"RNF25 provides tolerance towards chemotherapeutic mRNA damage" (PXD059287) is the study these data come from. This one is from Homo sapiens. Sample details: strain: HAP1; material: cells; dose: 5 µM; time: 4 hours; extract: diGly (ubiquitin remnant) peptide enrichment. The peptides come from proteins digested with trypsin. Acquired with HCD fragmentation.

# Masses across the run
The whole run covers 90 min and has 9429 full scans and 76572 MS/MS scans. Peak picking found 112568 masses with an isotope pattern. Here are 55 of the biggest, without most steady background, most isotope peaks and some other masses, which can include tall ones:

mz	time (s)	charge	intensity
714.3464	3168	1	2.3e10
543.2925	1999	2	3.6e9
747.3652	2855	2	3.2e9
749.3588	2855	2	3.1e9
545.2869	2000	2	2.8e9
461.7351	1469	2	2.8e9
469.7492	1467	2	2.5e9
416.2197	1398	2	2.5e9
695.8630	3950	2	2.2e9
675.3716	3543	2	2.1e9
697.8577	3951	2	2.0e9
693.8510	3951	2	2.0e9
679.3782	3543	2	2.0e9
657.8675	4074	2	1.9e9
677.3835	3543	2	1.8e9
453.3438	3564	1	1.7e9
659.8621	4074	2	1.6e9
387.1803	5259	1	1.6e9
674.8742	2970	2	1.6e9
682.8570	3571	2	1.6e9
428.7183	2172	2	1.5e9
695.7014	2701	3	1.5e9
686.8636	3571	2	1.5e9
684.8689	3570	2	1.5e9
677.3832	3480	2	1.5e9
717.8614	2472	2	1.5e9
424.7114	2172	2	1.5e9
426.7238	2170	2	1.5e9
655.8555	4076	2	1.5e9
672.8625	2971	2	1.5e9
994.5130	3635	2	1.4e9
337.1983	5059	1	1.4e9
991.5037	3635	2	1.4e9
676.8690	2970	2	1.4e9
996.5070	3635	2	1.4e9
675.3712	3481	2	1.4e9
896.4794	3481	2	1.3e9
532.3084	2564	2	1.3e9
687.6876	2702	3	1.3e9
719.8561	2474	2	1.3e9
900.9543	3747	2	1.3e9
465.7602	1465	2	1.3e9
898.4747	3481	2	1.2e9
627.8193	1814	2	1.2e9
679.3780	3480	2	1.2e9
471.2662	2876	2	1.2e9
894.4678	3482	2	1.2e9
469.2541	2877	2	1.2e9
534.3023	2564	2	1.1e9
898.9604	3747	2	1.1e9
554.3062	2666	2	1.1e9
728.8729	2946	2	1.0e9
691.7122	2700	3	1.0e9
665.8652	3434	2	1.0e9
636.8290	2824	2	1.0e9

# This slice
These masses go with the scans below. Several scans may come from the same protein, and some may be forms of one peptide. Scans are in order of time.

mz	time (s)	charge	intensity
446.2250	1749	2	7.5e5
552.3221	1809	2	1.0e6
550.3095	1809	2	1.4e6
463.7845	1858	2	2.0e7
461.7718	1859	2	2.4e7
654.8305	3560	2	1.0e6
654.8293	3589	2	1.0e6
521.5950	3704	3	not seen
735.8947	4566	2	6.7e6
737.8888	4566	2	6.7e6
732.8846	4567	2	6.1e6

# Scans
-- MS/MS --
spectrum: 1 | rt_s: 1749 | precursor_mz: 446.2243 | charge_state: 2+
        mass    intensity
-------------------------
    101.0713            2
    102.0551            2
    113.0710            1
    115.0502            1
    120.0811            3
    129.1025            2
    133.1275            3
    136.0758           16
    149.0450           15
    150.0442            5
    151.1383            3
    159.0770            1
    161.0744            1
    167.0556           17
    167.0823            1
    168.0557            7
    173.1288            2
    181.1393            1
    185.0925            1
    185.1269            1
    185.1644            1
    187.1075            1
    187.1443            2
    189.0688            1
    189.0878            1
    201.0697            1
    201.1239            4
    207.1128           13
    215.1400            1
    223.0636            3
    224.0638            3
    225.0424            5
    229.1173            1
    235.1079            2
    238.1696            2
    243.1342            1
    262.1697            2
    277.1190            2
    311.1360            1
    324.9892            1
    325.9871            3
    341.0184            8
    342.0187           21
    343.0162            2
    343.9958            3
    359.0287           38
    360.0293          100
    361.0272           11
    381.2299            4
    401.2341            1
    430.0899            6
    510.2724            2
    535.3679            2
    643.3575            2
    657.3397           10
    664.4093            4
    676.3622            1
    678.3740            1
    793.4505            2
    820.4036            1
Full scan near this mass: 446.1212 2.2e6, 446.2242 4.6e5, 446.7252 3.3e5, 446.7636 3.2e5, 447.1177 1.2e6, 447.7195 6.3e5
Candidates:
#1 AYFETEK[Label:2H(4)], strong
From: Eukaryotic peptide chain release factor GTP-binding subunit ERF3A (GSPT1, P15170)
Fragment assignments: immonium E (102.0551) | immonium F (120.0811) | y1-H2O+ (133.1275) | immonium Y (136.0758) | y1+ (151.1383) | a2+ (207.1128) | b2+ (235.1079) | y2-H2O+ (262.1697) | y3+ (381.2299) | y4+ (510.2724) | y5+ (657.3397) | y6+ (820.4036)

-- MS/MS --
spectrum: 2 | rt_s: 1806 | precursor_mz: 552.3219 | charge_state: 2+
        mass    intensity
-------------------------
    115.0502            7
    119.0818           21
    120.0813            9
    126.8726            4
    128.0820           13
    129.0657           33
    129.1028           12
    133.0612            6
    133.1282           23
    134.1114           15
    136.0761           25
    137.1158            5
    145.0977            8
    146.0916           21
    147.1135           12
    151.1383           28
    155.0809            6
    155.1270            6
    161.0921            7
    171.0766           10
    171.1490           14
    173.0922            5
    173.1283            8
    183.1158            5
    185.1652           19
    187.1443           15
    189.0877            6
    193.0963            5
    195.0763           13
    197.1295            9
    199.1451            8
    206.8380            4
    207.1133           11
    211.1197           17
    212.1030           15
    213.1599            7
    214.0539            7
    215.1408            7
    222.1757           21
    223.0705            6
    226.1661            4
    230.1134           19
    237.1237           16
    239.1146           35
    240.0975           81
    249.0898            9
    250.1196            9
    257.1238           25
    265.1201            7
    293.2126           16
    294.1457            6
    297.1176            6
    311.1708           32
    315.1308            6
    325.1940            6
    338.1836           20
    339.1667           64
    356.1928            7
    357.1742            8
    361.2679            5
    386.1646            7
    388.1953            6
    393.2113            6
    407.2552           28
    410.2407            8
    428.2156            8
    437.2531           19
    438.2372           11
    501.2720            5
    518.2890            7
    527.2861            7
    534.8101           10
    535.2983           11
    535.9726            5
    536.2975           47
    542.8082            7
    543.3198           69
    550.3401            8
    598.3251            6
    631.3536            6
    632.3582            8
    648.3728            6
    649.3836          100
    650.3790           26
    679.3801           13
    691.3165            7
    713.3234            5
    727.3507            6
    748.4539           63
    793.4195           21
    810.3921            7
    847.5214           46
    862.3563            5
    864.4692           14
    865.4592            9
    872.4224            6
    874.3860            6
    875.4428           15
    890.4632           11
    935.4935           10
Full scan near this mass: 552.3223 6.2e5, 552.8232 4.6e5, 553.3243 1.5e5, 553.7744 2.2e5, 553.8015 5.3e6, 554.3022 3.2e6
Candidates:
#1 QQVVLENAAK[Label:2H(4)], very strong
From: Exosome complex component 10 (EXOSC10, Q01780)
Fragment assignments: y1-H2O+ (133.1282) | y1-NH3+ (134.1114) | y1+ (151.1383) | internal-VV-CO (171.1490) | internal-VL-CO (185.1652) | internal-VV (199.1451) | internal-VL (213.1599) | y2+ (222.1757) | b2-H2O+ (239.1146) | b2-NH3+ (240.0975) | b2+ (257.1238) | y3+ (293.2126) | internal-ENA-H2O (297.1176) | internal-ENA (315.1308) | y6++ (325.1940) | b3-H2O+ (338.1836) | b3-NH3+ (339.1667) | b3+ (356.1928) | internal-ENAA (386.1646) | y4+ (407.2552) | internal-LENA (428.2156) | b4-H2O+ (437.2531) | b4-NH3+ (438.2372) | y5-H2O+ (518.2890) | y5+ (536.2975) | precursor-H2O++ (543.3198) | b5-H2O+ (550.3401) | y6-NH3+ (632.3582) | y6+ (649.3836) | b6-H2O+ (679.3801) | y7+ (748.4539) | b7-H2O+ (793.4195) | y8+ (847.5214) | b9-H2O+ (935.4935)

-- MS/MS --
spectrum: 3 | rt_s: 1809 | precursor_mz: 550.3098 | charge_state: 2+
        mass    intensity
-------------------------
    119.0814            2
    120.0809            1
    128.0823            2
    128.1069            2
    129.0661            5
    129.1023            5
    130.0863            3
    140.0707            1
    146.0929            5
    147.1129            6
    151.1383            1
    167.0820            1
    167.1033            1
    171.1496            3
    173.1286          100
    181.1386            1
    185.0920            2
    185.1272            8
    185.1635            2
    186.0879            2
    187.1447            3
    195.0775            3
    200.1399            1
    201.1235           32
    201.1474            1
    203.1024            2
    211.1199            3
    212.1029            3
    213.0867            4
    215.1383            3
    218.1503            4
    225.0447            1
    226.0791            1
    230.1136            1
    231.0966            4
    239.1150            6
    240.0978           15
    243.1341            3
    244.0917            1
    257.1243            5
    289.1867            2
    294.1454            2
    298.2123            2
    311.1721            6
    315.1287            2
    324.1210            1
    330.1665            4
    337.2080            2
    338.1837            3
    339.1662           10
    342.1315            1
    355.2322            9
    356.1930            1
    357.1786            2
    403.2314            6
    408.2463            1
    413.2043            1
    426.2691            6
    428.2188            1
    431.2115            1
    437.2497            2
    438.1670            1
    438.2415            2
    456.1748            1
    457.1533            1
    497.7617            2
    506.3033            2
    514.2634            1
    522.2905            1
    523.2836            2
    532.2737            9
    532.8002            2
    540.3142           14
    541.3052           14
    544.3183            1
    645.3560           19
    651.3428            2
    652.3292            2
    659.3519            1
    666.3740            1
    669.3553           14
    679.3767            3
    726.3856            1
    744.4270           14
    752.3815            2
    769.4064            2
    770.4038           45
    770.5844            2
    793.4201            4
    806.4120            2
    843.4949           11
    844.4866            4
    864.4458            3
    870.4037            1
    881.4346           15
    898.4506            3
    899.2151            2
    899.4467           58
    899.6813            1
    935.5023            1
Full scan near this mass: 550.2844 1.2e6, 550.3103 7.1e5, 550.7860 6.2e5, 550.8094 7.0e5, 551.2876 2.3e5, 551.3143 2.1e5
Compared with scan 2, this peptide measures about 4.02 Da lighter. Shared peaks include scan 2's b2+ and b3+. Moved by the same mass: that scan's y1+ to 147.1129, y2+ to 218.1503, y3+ to 289.1867, y4+ to 403.2314, y5+ to 532.2737.
Candidates:
#1 QQVVLENAAK, very strong
From: Exosome complex component 10 (EXOSC10, Q01780)
Fragment assignments: y1-H2O+ (129.1023) | y1-NH3+ (130.0863) | y1+ (147.1129) | y2-H2O+ (200.1399) | y2-NH3+ (201.1235) | y2+ (218.1503) | b2-H2O+ (239.1150) | b2-NH3+ (240.0978) | b2+ (257.1243) | y3+ (289.1867) | internal-ENA (315.1287) | b3-H2O+ (338.1837) | b3-NH3+ (339.1662) | b3+ (356.1930) | internal-LEN (357.1786) | y4+ (403.2314) | b4-H2O+ (437.2497) | y5-H2O+ (514.2634) | y5+ (532.2737) | precursor-H2O++ (541.3052) | y6+ (645.3560) | b6-H2O+ (679.3767) | y7+ (744.4270) | b7-H2O+ (793.4201) | y8+ (843.4949) | b9-H2O+ (935.5023)

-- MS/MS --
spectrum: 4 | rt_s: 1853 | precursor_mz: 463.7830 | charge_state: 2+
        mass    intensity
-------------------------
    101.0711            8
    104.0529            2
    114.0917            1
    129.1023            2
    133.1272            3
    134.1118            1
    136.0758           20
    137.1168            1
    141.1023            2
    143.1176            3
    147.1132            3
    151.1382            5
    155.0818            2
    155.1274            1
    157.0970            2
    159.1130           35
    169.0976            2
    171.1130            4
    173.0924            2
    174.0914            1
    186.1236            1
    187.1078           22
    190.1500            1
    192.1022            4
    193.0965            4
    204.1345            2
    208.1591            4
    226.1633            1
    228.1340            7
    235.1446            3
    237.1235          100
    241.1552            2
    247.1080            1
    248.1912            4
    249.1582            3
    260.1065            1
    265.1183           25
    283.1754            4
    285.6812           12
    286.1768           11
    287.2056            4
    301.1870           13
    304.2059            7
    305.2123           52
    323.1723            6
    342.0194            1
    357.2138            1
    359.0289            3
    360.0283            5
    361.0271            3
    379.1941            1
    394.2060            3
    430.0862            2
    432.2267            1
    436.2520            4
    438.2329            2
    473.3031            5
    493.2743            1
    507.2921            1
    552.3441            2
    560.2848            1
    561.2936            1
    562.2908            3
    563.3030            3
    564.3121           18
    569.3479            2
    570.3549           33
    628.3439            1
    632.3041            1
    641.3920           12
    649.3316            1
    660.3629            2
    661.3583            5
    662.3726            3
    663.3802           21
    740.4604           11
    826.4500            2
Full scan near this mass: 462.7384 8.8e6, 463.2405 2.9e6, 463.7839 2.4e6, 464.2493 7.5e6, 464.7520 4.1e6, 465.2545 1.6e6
Candidates:
#1 SVVAPPGAPK[Label:2H(4)], very strong
From: Eukaryotic peptide chain release factor GTP-binding subunit ERF3A (GSPT1, P15170)
Fragment assignments: y1-H2O+ (133.1272) | y1-NH3+ (134.1118) | y1+ (151.1382) | a2+ (159.1130) | b2-H2O+ (169.0976) | b2+ (187.1078) | y2+ (248.1912) | y6++ (285.6812) | b3+ (286.1768) | internal-APPG (323.1723) | b4+ (357.2138) | b5-H2O+ (436.2520) | y5+ (473.3031) | y6+ (570.3549) | y7+ (641.3920) | y8+ (740.4604)

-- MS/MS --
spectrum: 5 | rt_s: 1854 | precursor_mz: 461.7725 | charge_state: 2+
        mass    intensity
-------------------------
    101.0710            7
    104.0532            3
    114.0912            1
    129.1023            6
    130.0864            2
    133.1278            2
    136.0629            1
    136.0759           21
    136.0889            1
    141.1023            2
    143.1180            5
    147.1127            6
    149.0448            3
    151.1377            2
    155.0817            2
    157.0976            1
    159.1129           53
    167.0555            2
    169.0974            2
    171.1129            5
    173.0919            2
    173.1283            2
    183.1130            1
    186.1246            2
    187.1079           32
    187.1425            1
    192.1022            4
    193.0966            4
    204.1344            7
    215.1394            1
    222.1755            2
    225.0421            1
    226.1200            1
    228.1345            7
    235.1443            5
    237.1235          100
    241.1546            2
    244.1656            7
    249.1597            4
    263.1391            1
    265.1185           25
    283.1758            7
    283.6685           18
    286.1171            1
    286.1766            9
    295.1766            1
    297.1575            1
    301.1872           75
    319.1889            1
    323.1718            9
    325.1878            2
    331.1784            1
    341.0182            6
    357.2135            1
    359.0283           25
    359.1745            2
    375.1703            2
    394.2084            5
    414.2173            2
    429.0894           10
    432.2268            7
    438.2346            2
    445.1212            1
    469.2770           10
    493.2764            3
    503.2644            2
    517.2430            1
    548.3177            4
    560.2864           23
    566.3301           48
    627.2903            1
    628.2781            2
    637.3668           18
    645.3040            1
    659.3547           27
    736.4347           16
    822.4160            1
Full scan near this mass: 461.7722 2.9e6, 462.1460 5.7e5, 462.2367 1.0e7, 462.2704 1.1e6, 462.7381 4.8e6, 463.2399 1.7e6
Against scan 4, the neutral mass is about 4.02 Da lighter. Recurring here: that scan's b2+, b3+ and b4+. Shifted by that mass, divided by the ion's charge: scan 4's y1+ to 147.1127, y2+ to 244.1656, y5+ to 469.2770, y6+ to 566.3301, y6++ to 283.6685.
Candidates:
#1 SVVAPPGAPK, very strong
From: Eukaryotic peptide chain release factor GTP-binding subunit ERF3A (GSPT1, P15170)
Fragment assignments: y1-H2O+ (129.1023) | y1-NH3+ (130.0864) | y1+ (147.1127) | a2+ (159.1129) | b2-H2O+ (169.0974) | b2+ (187.1079) | internal-PGA (226.1200) | y5++ (235.1443) | y2+ (244.1656) | y6++ (283.6685) | b3+ (286.1766) | y7++ (319.1889) | internal-APPG (323.1718) | b4+ (357.2135) | y5+ (469.2770) | y6+ (566.3301) | y7+ (637.3668) | y8+ (736.4347)
Looks chimeric with: TYVGAMPGK, 2+, precursor 462.24. Ions: y2+ (204.1344) | b2+ (265.1185) | y3+ (301.1872) | y4+ (432.2268) | y5+ (503.2644) | y6+ (560.2864) | y7+ (659.3547) | y8+ (822.4160)

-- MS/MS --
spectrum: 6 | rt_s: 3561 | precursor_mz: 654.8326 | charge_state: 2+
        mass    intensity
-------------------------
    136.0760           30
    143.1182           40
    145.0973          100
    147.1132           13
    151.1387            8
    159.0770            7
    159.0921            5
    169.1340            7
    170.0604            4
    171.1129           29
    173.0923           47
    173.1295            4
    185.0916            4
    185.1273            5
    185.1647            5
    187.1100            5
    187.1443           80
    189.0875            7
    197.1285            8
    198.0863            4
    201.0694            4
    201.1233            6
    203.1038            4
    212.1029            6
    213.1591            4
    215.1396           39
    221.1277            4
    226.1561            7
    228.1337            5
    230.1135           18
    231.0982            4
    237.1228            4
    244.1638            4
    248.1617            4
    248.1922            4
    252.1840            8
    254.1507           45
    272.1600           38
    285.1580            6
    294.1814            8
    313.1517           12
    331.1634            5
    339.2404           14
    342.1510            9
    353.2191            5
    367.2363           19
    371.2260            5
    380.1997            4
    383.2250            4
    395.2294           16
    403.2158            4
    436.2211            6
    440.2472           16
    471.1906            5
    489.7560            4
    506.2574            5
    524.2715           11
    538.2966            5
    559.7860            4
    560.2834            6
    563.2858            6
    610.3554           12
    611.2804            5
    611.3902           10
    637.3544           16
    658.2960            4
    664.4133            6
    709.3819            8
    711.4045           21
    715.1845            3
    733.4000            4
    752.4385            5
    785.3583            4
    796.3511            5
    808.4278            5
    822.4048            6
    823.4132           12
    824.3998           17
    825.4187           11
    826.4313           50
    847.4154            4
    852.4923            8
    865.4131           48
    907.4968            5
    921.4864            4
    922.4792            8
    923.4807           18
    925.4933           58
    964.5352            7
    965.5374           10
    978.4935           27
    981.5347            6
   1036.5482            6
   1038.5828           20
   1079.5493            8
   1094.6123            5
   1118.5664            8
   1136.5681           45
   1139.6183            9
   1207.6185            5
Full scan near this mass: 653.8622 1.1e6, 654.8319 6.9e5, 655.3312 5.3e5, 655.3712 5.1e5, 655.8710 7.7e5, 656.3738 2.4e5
Candidates:
#1 TAGTIC[+125.0477]LETFK, strong
From: Eukaryotic peptide chain release factor GTP-binding subunit ERF3A (GSPT1, P15170) (or a close relative)
Fragment assignments: a2+ (145.0973) | y1+ (147.1132) | b2+ (173.0923) | b3-H2O+ (212.1029) | b3+ (230.1135) | internal-GTI-H2O (254.1507) | internal-GTI (272.1600) | y2+ (294.1814) | b4-H2O+ (313.1517) | b4+ (331.1634) | y3+ (395.2294) | internal-C[+125.0477]LE (471.1906) | y7++ (489.7560) | y4-H2O+ (506.2574) | y4+ (524.2715) | y9-H2O++ (559.7860) | y5+ (637.3544) | y6+ (865.4131) | y7+ (978.4935) | y8+ (1079.5493) | y9-H2O+ (1118.5664) | y9+ (1136.5681)

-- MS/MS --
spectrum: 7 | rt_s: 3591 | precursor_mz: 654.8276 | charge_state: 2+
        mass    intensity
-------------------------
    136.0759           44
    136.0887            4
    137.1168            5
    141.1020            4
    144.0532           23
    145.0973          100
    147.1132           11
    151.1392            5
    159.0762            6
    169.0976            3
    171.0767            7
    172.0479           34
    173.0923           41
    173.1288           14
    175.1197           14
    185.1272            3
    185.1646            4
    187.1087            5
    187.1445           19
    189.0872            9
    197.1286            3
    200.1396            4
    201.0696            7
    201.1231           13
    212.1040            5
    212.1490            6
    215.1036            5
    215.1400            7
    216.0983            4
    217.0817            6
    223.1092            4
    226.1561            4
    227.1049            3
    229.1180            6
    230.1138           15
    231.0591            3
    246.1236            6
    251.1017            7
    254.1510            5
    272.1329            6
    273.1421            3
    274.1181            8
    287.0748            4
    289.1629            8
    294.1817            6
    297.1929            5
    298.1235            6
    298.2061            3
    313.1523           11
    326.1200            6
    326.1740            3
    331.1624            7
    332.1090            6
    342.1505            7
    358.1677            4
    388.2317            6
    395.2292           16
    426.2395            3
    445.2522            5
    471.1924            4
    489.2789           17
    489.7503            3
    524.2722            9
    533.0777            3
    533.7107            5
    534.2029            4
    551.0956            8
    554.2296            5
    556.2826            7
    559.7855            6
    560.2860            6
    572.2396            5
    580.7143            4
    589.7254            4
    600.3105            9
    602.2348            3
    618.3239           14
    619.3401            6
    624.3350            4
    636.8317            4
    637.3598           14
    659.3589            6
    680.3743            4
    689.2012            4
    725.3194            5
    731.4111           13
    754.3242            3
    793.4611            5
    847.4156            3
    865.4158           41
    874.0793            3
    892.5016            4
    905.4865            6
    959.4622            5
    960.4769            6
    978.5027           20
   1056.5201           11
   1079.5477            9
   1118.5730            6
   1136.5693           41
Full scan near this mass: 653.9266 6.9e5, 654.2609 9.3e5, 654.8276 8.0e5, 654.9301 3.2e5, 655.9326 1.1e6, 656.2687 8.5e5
The same precursor as scan 6 and at about the same time. Recurring here: that scan's y3+, y4+, y5+, y6+, y7+, y7++, y8+ and y9+.
Candidates:
#1 TAGTIC[+125.0477]LETFK, strong
From: Eukaryotic peptide chain release factor GTP-binding subunit ERF3A (GSPT1, P15170) (or a close relative)
Fragment assignments: a2+ (145.0973) | y1+ (147.1132) | internal-GT (159.0762) | b2+ (173.0923) | internal-TI-CO (187.1445) | internal-TI-H2O (197.1286) | b3-H2O+ (212.1040) | internal-TI (215.1400) | b3+ (230.1138) | y2+ (294.1817) | b4-H2O+ (313.1523) | b4+ (331.1624) | internal-IC[+125.0477] (342.1505) | y3+ (395.2292) | b5-H2O+ (426.2395) | internal-C[+125.0477]LE (471.1924) | y7++ (489.7503) | y4+ (524.2722) | internal-TIC[+125.0477]L (556.2826) | y9-H2O++ (559.7855) | y9-H2O++ isotope (560.2860) | internal-C[+125.0477]LET (572.2396) | y5+ (637.3598) | y6+ (865.4158) | y7+ (978.5027) | y8+ (1079.5477) | y9+ (1136.5693)

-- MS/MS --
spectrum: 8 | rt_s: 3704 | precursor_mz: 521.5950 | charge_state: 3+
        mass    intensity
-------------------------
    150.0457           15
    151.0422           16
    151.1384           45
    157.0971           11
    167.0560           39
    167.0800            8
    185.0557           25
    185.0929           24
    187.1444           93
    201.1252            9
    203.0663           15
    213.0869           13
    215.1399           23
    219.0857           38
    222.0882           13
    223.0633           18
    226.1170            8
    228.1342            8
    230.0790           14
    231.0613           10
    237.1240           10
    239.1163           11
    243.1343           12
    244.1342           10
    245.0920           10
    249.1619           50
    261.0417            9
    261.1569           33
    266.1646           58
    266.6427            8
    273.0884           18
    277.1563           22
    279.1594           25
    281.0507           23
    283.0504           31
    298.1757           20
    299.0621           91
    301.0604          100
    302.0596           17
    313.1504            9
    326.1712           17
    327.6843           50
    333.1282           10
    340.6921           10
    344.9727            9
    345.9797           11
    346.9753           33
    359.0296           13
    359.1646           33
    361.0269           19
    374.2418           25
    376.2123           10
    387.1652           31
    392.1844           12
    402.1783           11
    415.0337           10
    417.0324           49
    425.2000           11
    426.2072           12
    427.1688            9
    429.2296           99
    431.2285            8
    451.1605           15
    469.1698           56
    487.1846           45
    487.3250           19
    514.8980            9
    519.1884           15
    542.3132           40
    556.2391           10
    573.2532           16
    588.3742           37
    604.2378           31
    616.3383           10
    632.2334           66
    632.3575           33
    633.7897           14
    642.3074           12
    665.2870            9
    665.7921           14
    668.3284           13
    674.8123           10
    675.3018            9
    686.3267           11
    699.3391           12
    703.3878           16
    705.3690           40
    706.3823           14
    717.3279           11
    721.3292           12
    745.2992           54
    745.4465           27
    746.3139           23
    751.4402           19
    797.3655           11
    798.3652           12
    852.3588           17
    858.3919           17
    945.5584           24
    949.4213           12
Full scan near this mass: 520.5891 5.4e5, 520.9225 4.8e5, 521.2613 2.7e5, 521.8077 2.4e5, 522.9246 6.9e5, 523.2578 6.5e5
Candidates:
#1 DDTHYLLYIYDK[Label:2H(4)], very strong
From: Exosome complex component 10 (EXOSC10, Q01780)
Fragment assignments: y1+ (151.1384) | a2+ (203.0663) | b2+ (231.0613) | y2+ (266.1646) | internal-IYD (392.1844) | internal-THY (402.1783) | y3+ (429.2296) | b4-H2O+ (451.1605) | b4+ (469.1698) | y4+ (542.3132) | a5+ (604.2378) | y9++ (616.3383) | b5+ (632.2334)

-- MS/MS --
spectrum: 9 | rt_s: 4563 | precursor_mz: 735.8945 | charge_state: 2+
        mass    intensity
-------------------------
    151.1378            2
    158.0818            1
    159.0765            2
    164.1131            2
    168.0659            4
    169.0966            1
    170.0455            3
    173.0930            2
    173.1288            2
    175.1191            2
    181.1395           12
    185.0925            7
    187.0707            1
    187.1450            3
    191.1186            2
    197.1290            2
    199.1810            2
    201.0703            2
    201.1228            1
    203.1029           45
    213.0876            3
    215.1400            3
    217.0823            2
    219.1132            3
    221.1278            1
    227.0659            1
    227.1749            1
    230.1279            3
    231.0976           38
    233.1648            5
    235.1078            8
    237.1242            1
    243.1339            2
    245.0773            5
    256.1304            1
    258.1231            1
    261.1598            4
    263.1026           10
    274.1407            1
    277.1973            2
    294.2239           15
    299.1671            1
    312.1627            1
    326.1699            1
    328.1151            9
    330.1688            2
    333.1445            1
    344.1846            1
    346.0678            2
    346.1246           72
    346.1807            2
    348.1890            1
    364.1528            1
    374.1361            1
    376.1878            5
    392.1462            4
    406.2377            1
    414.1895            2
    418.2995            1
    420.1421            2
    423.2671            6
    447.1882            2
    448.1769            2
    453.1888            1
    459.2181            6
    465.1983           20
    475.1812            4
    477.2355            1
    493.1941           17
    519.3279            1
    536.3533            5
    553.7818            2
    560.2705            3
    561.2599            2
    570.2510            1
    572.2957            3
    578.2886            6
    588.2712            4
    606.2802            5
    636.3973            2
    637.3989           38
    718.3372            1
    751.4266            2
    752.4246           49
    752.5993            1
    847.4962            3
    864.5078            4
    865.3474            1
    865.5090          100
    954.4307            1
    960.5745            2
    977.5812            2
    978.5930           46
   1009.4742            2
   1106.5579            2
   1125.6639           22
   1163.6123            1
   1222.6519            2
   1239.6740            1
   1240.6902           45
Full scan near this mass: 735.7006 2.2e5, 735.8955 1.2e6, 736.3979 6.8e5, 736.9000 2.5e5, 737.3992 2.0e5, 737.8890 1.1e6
Candidates:
#1 TEDFIIDTLELR[Label:13C(6)], very strong
From: Exosome complex component 10 (EXOSC10, Q01780)
Fragment assignments: y1-NH3+ (164.1131) | y1+ (181.1395) | internal-TL-CO (187.1450) | internal-TL-H2O (197.1290) | internal-II-CO (199.1810) | a2+ (203.1029) | b2-H2O+ (213.0876) | internal-TL (215.1400) | internal-DT (217.0823) | internal-ED-H2O (227.0659) | internal-II (227.1749) | b2+ (231.0976) | internal-FI-CO (233.1648) | internal-DF-CO (235.1078) | internal-LE (243.1339) | internal-ED (245.0773) | internal-FI (261.1598) | internal-DF (263.1026) | y2-NH3+ (277.1973) | y2+ (294.2239) | internal-TLE-H2O (326.1699) | b3-H2O+ (328.1151) | internal-IDT (330.1688) | internal-TLE (344.1846) | b3+ (346.1246) | internal-EDF-H2O (374.1361) | internal-DFI (376.1878) | internal-EDF (392.1462) | y3-NH3+ (406.2377) | y3+ (423.2671) | a4+ (465.1983) | b4-H2O+ (475.1812) | b4+ (493.1941) | y4-NH3+ (519.3279) | y4+ (536.3533) | b5-H2O+ (588.2712) | b5+ (606.2802) | y5+ (637.3989) | y6+ (752.4246) | y7-H2O+ (847.4962) | y7+ (865.5090) | y8+ (978.5930) | y9+ (1125.6639) | y10+ (1240.6902)

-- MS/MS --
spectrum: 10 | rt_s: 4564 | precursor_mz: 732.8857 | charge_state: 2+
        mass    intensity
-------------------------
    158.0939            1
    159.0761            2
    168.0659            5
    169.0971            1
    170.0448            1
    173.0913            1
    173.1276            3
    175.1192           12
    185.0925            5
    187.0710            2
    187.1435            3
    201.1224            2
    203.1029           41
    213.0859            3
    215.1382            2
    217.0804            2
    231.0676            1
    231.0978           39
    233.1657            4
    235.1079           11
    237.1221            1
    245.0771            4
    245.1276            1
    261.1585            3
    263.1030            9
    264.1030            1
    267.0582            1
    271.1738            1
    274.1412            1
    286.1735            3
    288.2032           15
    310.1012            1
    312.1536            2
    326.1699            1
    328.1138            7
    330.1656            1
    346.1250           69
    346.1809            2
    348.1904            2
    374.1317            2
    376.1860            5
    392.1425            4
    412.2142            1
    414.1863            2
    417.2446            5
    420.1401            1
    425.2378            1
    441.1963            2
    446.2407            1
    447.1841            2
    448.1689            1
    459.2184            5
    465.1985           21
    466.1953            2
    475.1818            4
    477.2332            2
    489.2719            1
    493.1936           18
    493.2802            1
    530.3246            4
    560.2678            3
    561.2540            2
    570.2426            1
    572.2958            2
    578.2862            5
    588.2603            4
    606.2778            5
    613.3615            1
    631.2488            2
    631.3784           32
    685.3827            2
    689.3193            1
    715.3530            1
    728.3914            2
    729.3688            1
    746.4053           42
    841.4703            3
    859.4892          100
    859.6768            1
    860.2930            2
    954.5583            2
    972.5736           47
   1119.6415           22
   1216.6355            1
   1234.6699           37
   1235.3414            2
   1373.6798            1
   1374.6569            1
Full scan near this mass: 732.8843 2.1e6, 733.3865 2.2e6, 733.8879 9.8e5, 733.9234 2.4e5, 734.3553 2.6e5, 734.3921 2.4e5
Against scan 9, the neutral mass is about 6.02 Da lighter. The peaks in common include scan 9's b2+, b3+, b4+ and b5+. Moved by the same mass: that scan's y1+ to 175.1192, y2+ to 288.2032, y3+ to 417.2446, y5+ to 631.3784, y6+ to 746.4053.
Candidates:
#1 TEDFIIDTLELR, very strong
From: Exosome complex component 10 (EXOSC10, Q01780)
Fragment assignments: y1-NH3+ (158.0939) | y1+ (175.1192) | internal-TL-CO (187.1435) | a2+ (203.1029) | b2-H2O+ (213.0859) | internal-TL (215.1382) | internal-DT (217.0804) | b2+ (231.0978) | internal-FI-CO (233.1657) | internal-DF-CO (235.1079) | internal-ED (245.0771) | internal-FI (261.1585) | internal-DF (263.1030) | y2-NH3+ (271.1738) | y2+ (288.2032) | internal-IDT-H2O (312.1536) | b3-H2O+ (328.1138) | internal-IDT (330.1656) | b3+ (346.1250) | internal-DFI (376.1860) | internal-EDF (392.1425) | y3+ (417.2446) | a4+ (465.1985) | b4-H2O+ (475.1818) | internal-DFII (489.2719) | b4+ (493.1936) | a5+ (578.2862) | b5+ (606.2778) | y5-H2O+ (613.3615) | y5+ (631.3784) | y6-H2O+ (728.3914) | y6+ (746.4053) | y7+ (859.4892) | y8-H2O+ (954.5583) | y8+ (972.5736) | y9+ (1119.6415) | y10+ (1234.6699)

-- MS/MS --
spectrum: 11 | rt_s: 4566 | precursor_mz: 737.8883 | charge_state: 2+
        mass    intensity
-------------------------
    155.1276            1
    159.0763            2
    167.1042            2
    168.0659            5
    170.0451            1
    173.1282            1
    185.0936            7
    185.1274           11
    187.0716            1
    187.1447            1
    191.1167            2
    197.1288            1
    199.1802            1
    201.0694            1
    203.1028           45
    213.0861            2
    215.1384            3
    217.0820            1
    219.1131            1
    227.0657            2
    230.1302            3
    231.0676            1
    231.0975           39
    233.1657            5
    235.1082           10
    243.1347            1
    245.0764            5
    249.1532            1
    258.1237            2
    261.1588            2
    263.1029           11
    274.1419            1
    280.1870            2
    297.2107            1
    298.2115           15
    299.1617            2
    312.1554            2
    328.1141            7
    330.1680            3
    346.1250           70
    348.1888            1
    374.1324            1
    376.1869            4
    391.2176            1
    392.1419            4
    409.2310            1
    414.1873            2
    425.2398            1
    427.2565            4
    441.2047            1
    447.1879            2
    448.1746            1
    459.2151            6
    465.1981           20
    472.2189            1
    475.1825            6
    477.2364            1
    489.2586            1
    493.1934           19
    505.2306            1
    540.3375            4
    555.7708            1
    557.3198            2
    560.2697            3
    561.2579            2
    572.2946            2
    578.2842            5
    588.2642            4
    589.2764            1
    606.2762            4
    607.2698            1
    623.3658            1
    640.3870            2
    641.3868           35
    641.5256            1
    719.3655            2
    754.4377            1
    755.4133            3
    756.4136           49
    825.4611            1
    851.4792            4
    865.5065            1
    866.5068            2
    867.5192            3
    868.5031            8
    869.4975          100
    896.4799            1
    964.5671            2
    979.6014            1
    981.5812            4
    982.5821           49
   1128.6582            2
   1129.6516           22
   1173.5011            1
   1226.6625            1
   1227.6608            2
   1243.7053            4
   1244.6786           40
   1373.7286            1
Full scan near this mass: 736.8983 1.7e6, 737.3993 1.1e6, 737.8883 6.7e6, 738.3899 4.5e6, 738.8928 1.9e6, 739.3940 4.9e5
Relative to scan 10, the neutral mass is about 10.01 Da heavier. The peaks in common include that scan's b2+, b3+, b4+ and b5+. Shifted by that mass: scan 10's y1+ to 185.1274, y2+ to 298.2115, y3+ to 427.2565, y5+ to 641.3868, y6+ to 756.4136.
Candidates:
#1 TEDFIIDTLELR[Label:13C(6)15N(4)], very strong
From: Exosome complex component 10 (EXOSC10, Q01780)
Fragment assignments: y1+ (185.1274) | internal-TL-CO (187.1447) | internal-TL-H2O (197.1288) | a2+ (203.1028) | b2-H2O+ (213.0861) | internal-TL (215.1384) | internal-DT (217.0820) | internal-ED-H2O (227.0657) | b2+ (231.0975) | internal-FI-CO (233.1657) | internal-DF-CO (235.1082) | internal-LE (243.1347) | internal-ED (245.0764) | internal-FI (261.1588) | internal-DF (263.1029) | y2+ (298.2115) | internal-IDT-H2O (312.1554) | b3-H2O+ (328.1141) | internal-IDT (330.1680) | b3+ (346.1250) | internal-DFI (376.1869) | y3+ (427.2565) | a4+ (465.1981) | b4-H2O+ (475.1825) | b4+ (493.1934) | internal-EDFI (505.2306) | y4+ (540.3375) | a5+ (578.2842) | b5-H2O+ (588.2642) | b5+ (606.2762) | y5+ (641.3868) | b6+ (719.3655) | y6+ (756.4136) | y7-H2O+ (851.4792) | y7+ (869.4975) | y8-H2O+ (964.5671) | y8+ (982.5821) | y9+ (1129.6516) | y10-H2O+ (1226.6625) | y10-NH3+ (1227.6608) | y10+ (1244.6786) | y11+ (1373.7286)

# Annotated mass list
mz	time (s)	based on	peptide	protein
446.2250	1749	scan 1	AYFETEK[Label:2H(4)]	GSPT1
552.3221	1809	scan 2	QQVVLENAAK[Label:2H(4)]	EXOSC10
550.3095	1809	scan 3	QQVVLENAAK	EXOSC10
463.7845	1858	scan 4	SVVAPPGAPK[Label:2H(4)]	GSPT1
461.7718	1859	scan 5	SVVAPPGAPK	GSPT1
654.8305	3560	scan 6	TAGTIC[+125.0477]LETFK	GSPT1 (or a close relative)
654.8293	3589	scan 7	TAGTIC[+125.0477]LETFK	GSPT1 (or a close relative)
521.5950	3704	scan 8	DDTHYLLYIYDK[Label:2H(4)]	EXOSC10
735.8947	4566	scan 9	TEDFIIDTLELR[Label:13C(6)]	EXOSC10
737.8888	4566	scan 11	TEDFIIDTLELR[Label:13C(6)15N(4)]	EXOSC10
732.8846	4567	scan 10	TEDFIIDTLELR	EXOSC10

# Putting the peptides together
- Scans 1, 4, 5, 6 and 7: 3 peptides of Eukaryotic peptide chain release factor GTP-binding subunit ERF3A (GSPT1, P15170). These scans cover residues 62-71, 145-151 and 459-469 of its 499 residues. 1 of the peptides could also come from a close relative.
- Scans 2, 3, 8, 9, 10 and 11: 3 peptides of Exosome complex component 10 (EXOSC10, Q01780). These scans cover residues 335-346, 439-450 and 769-778 of its 885 residues.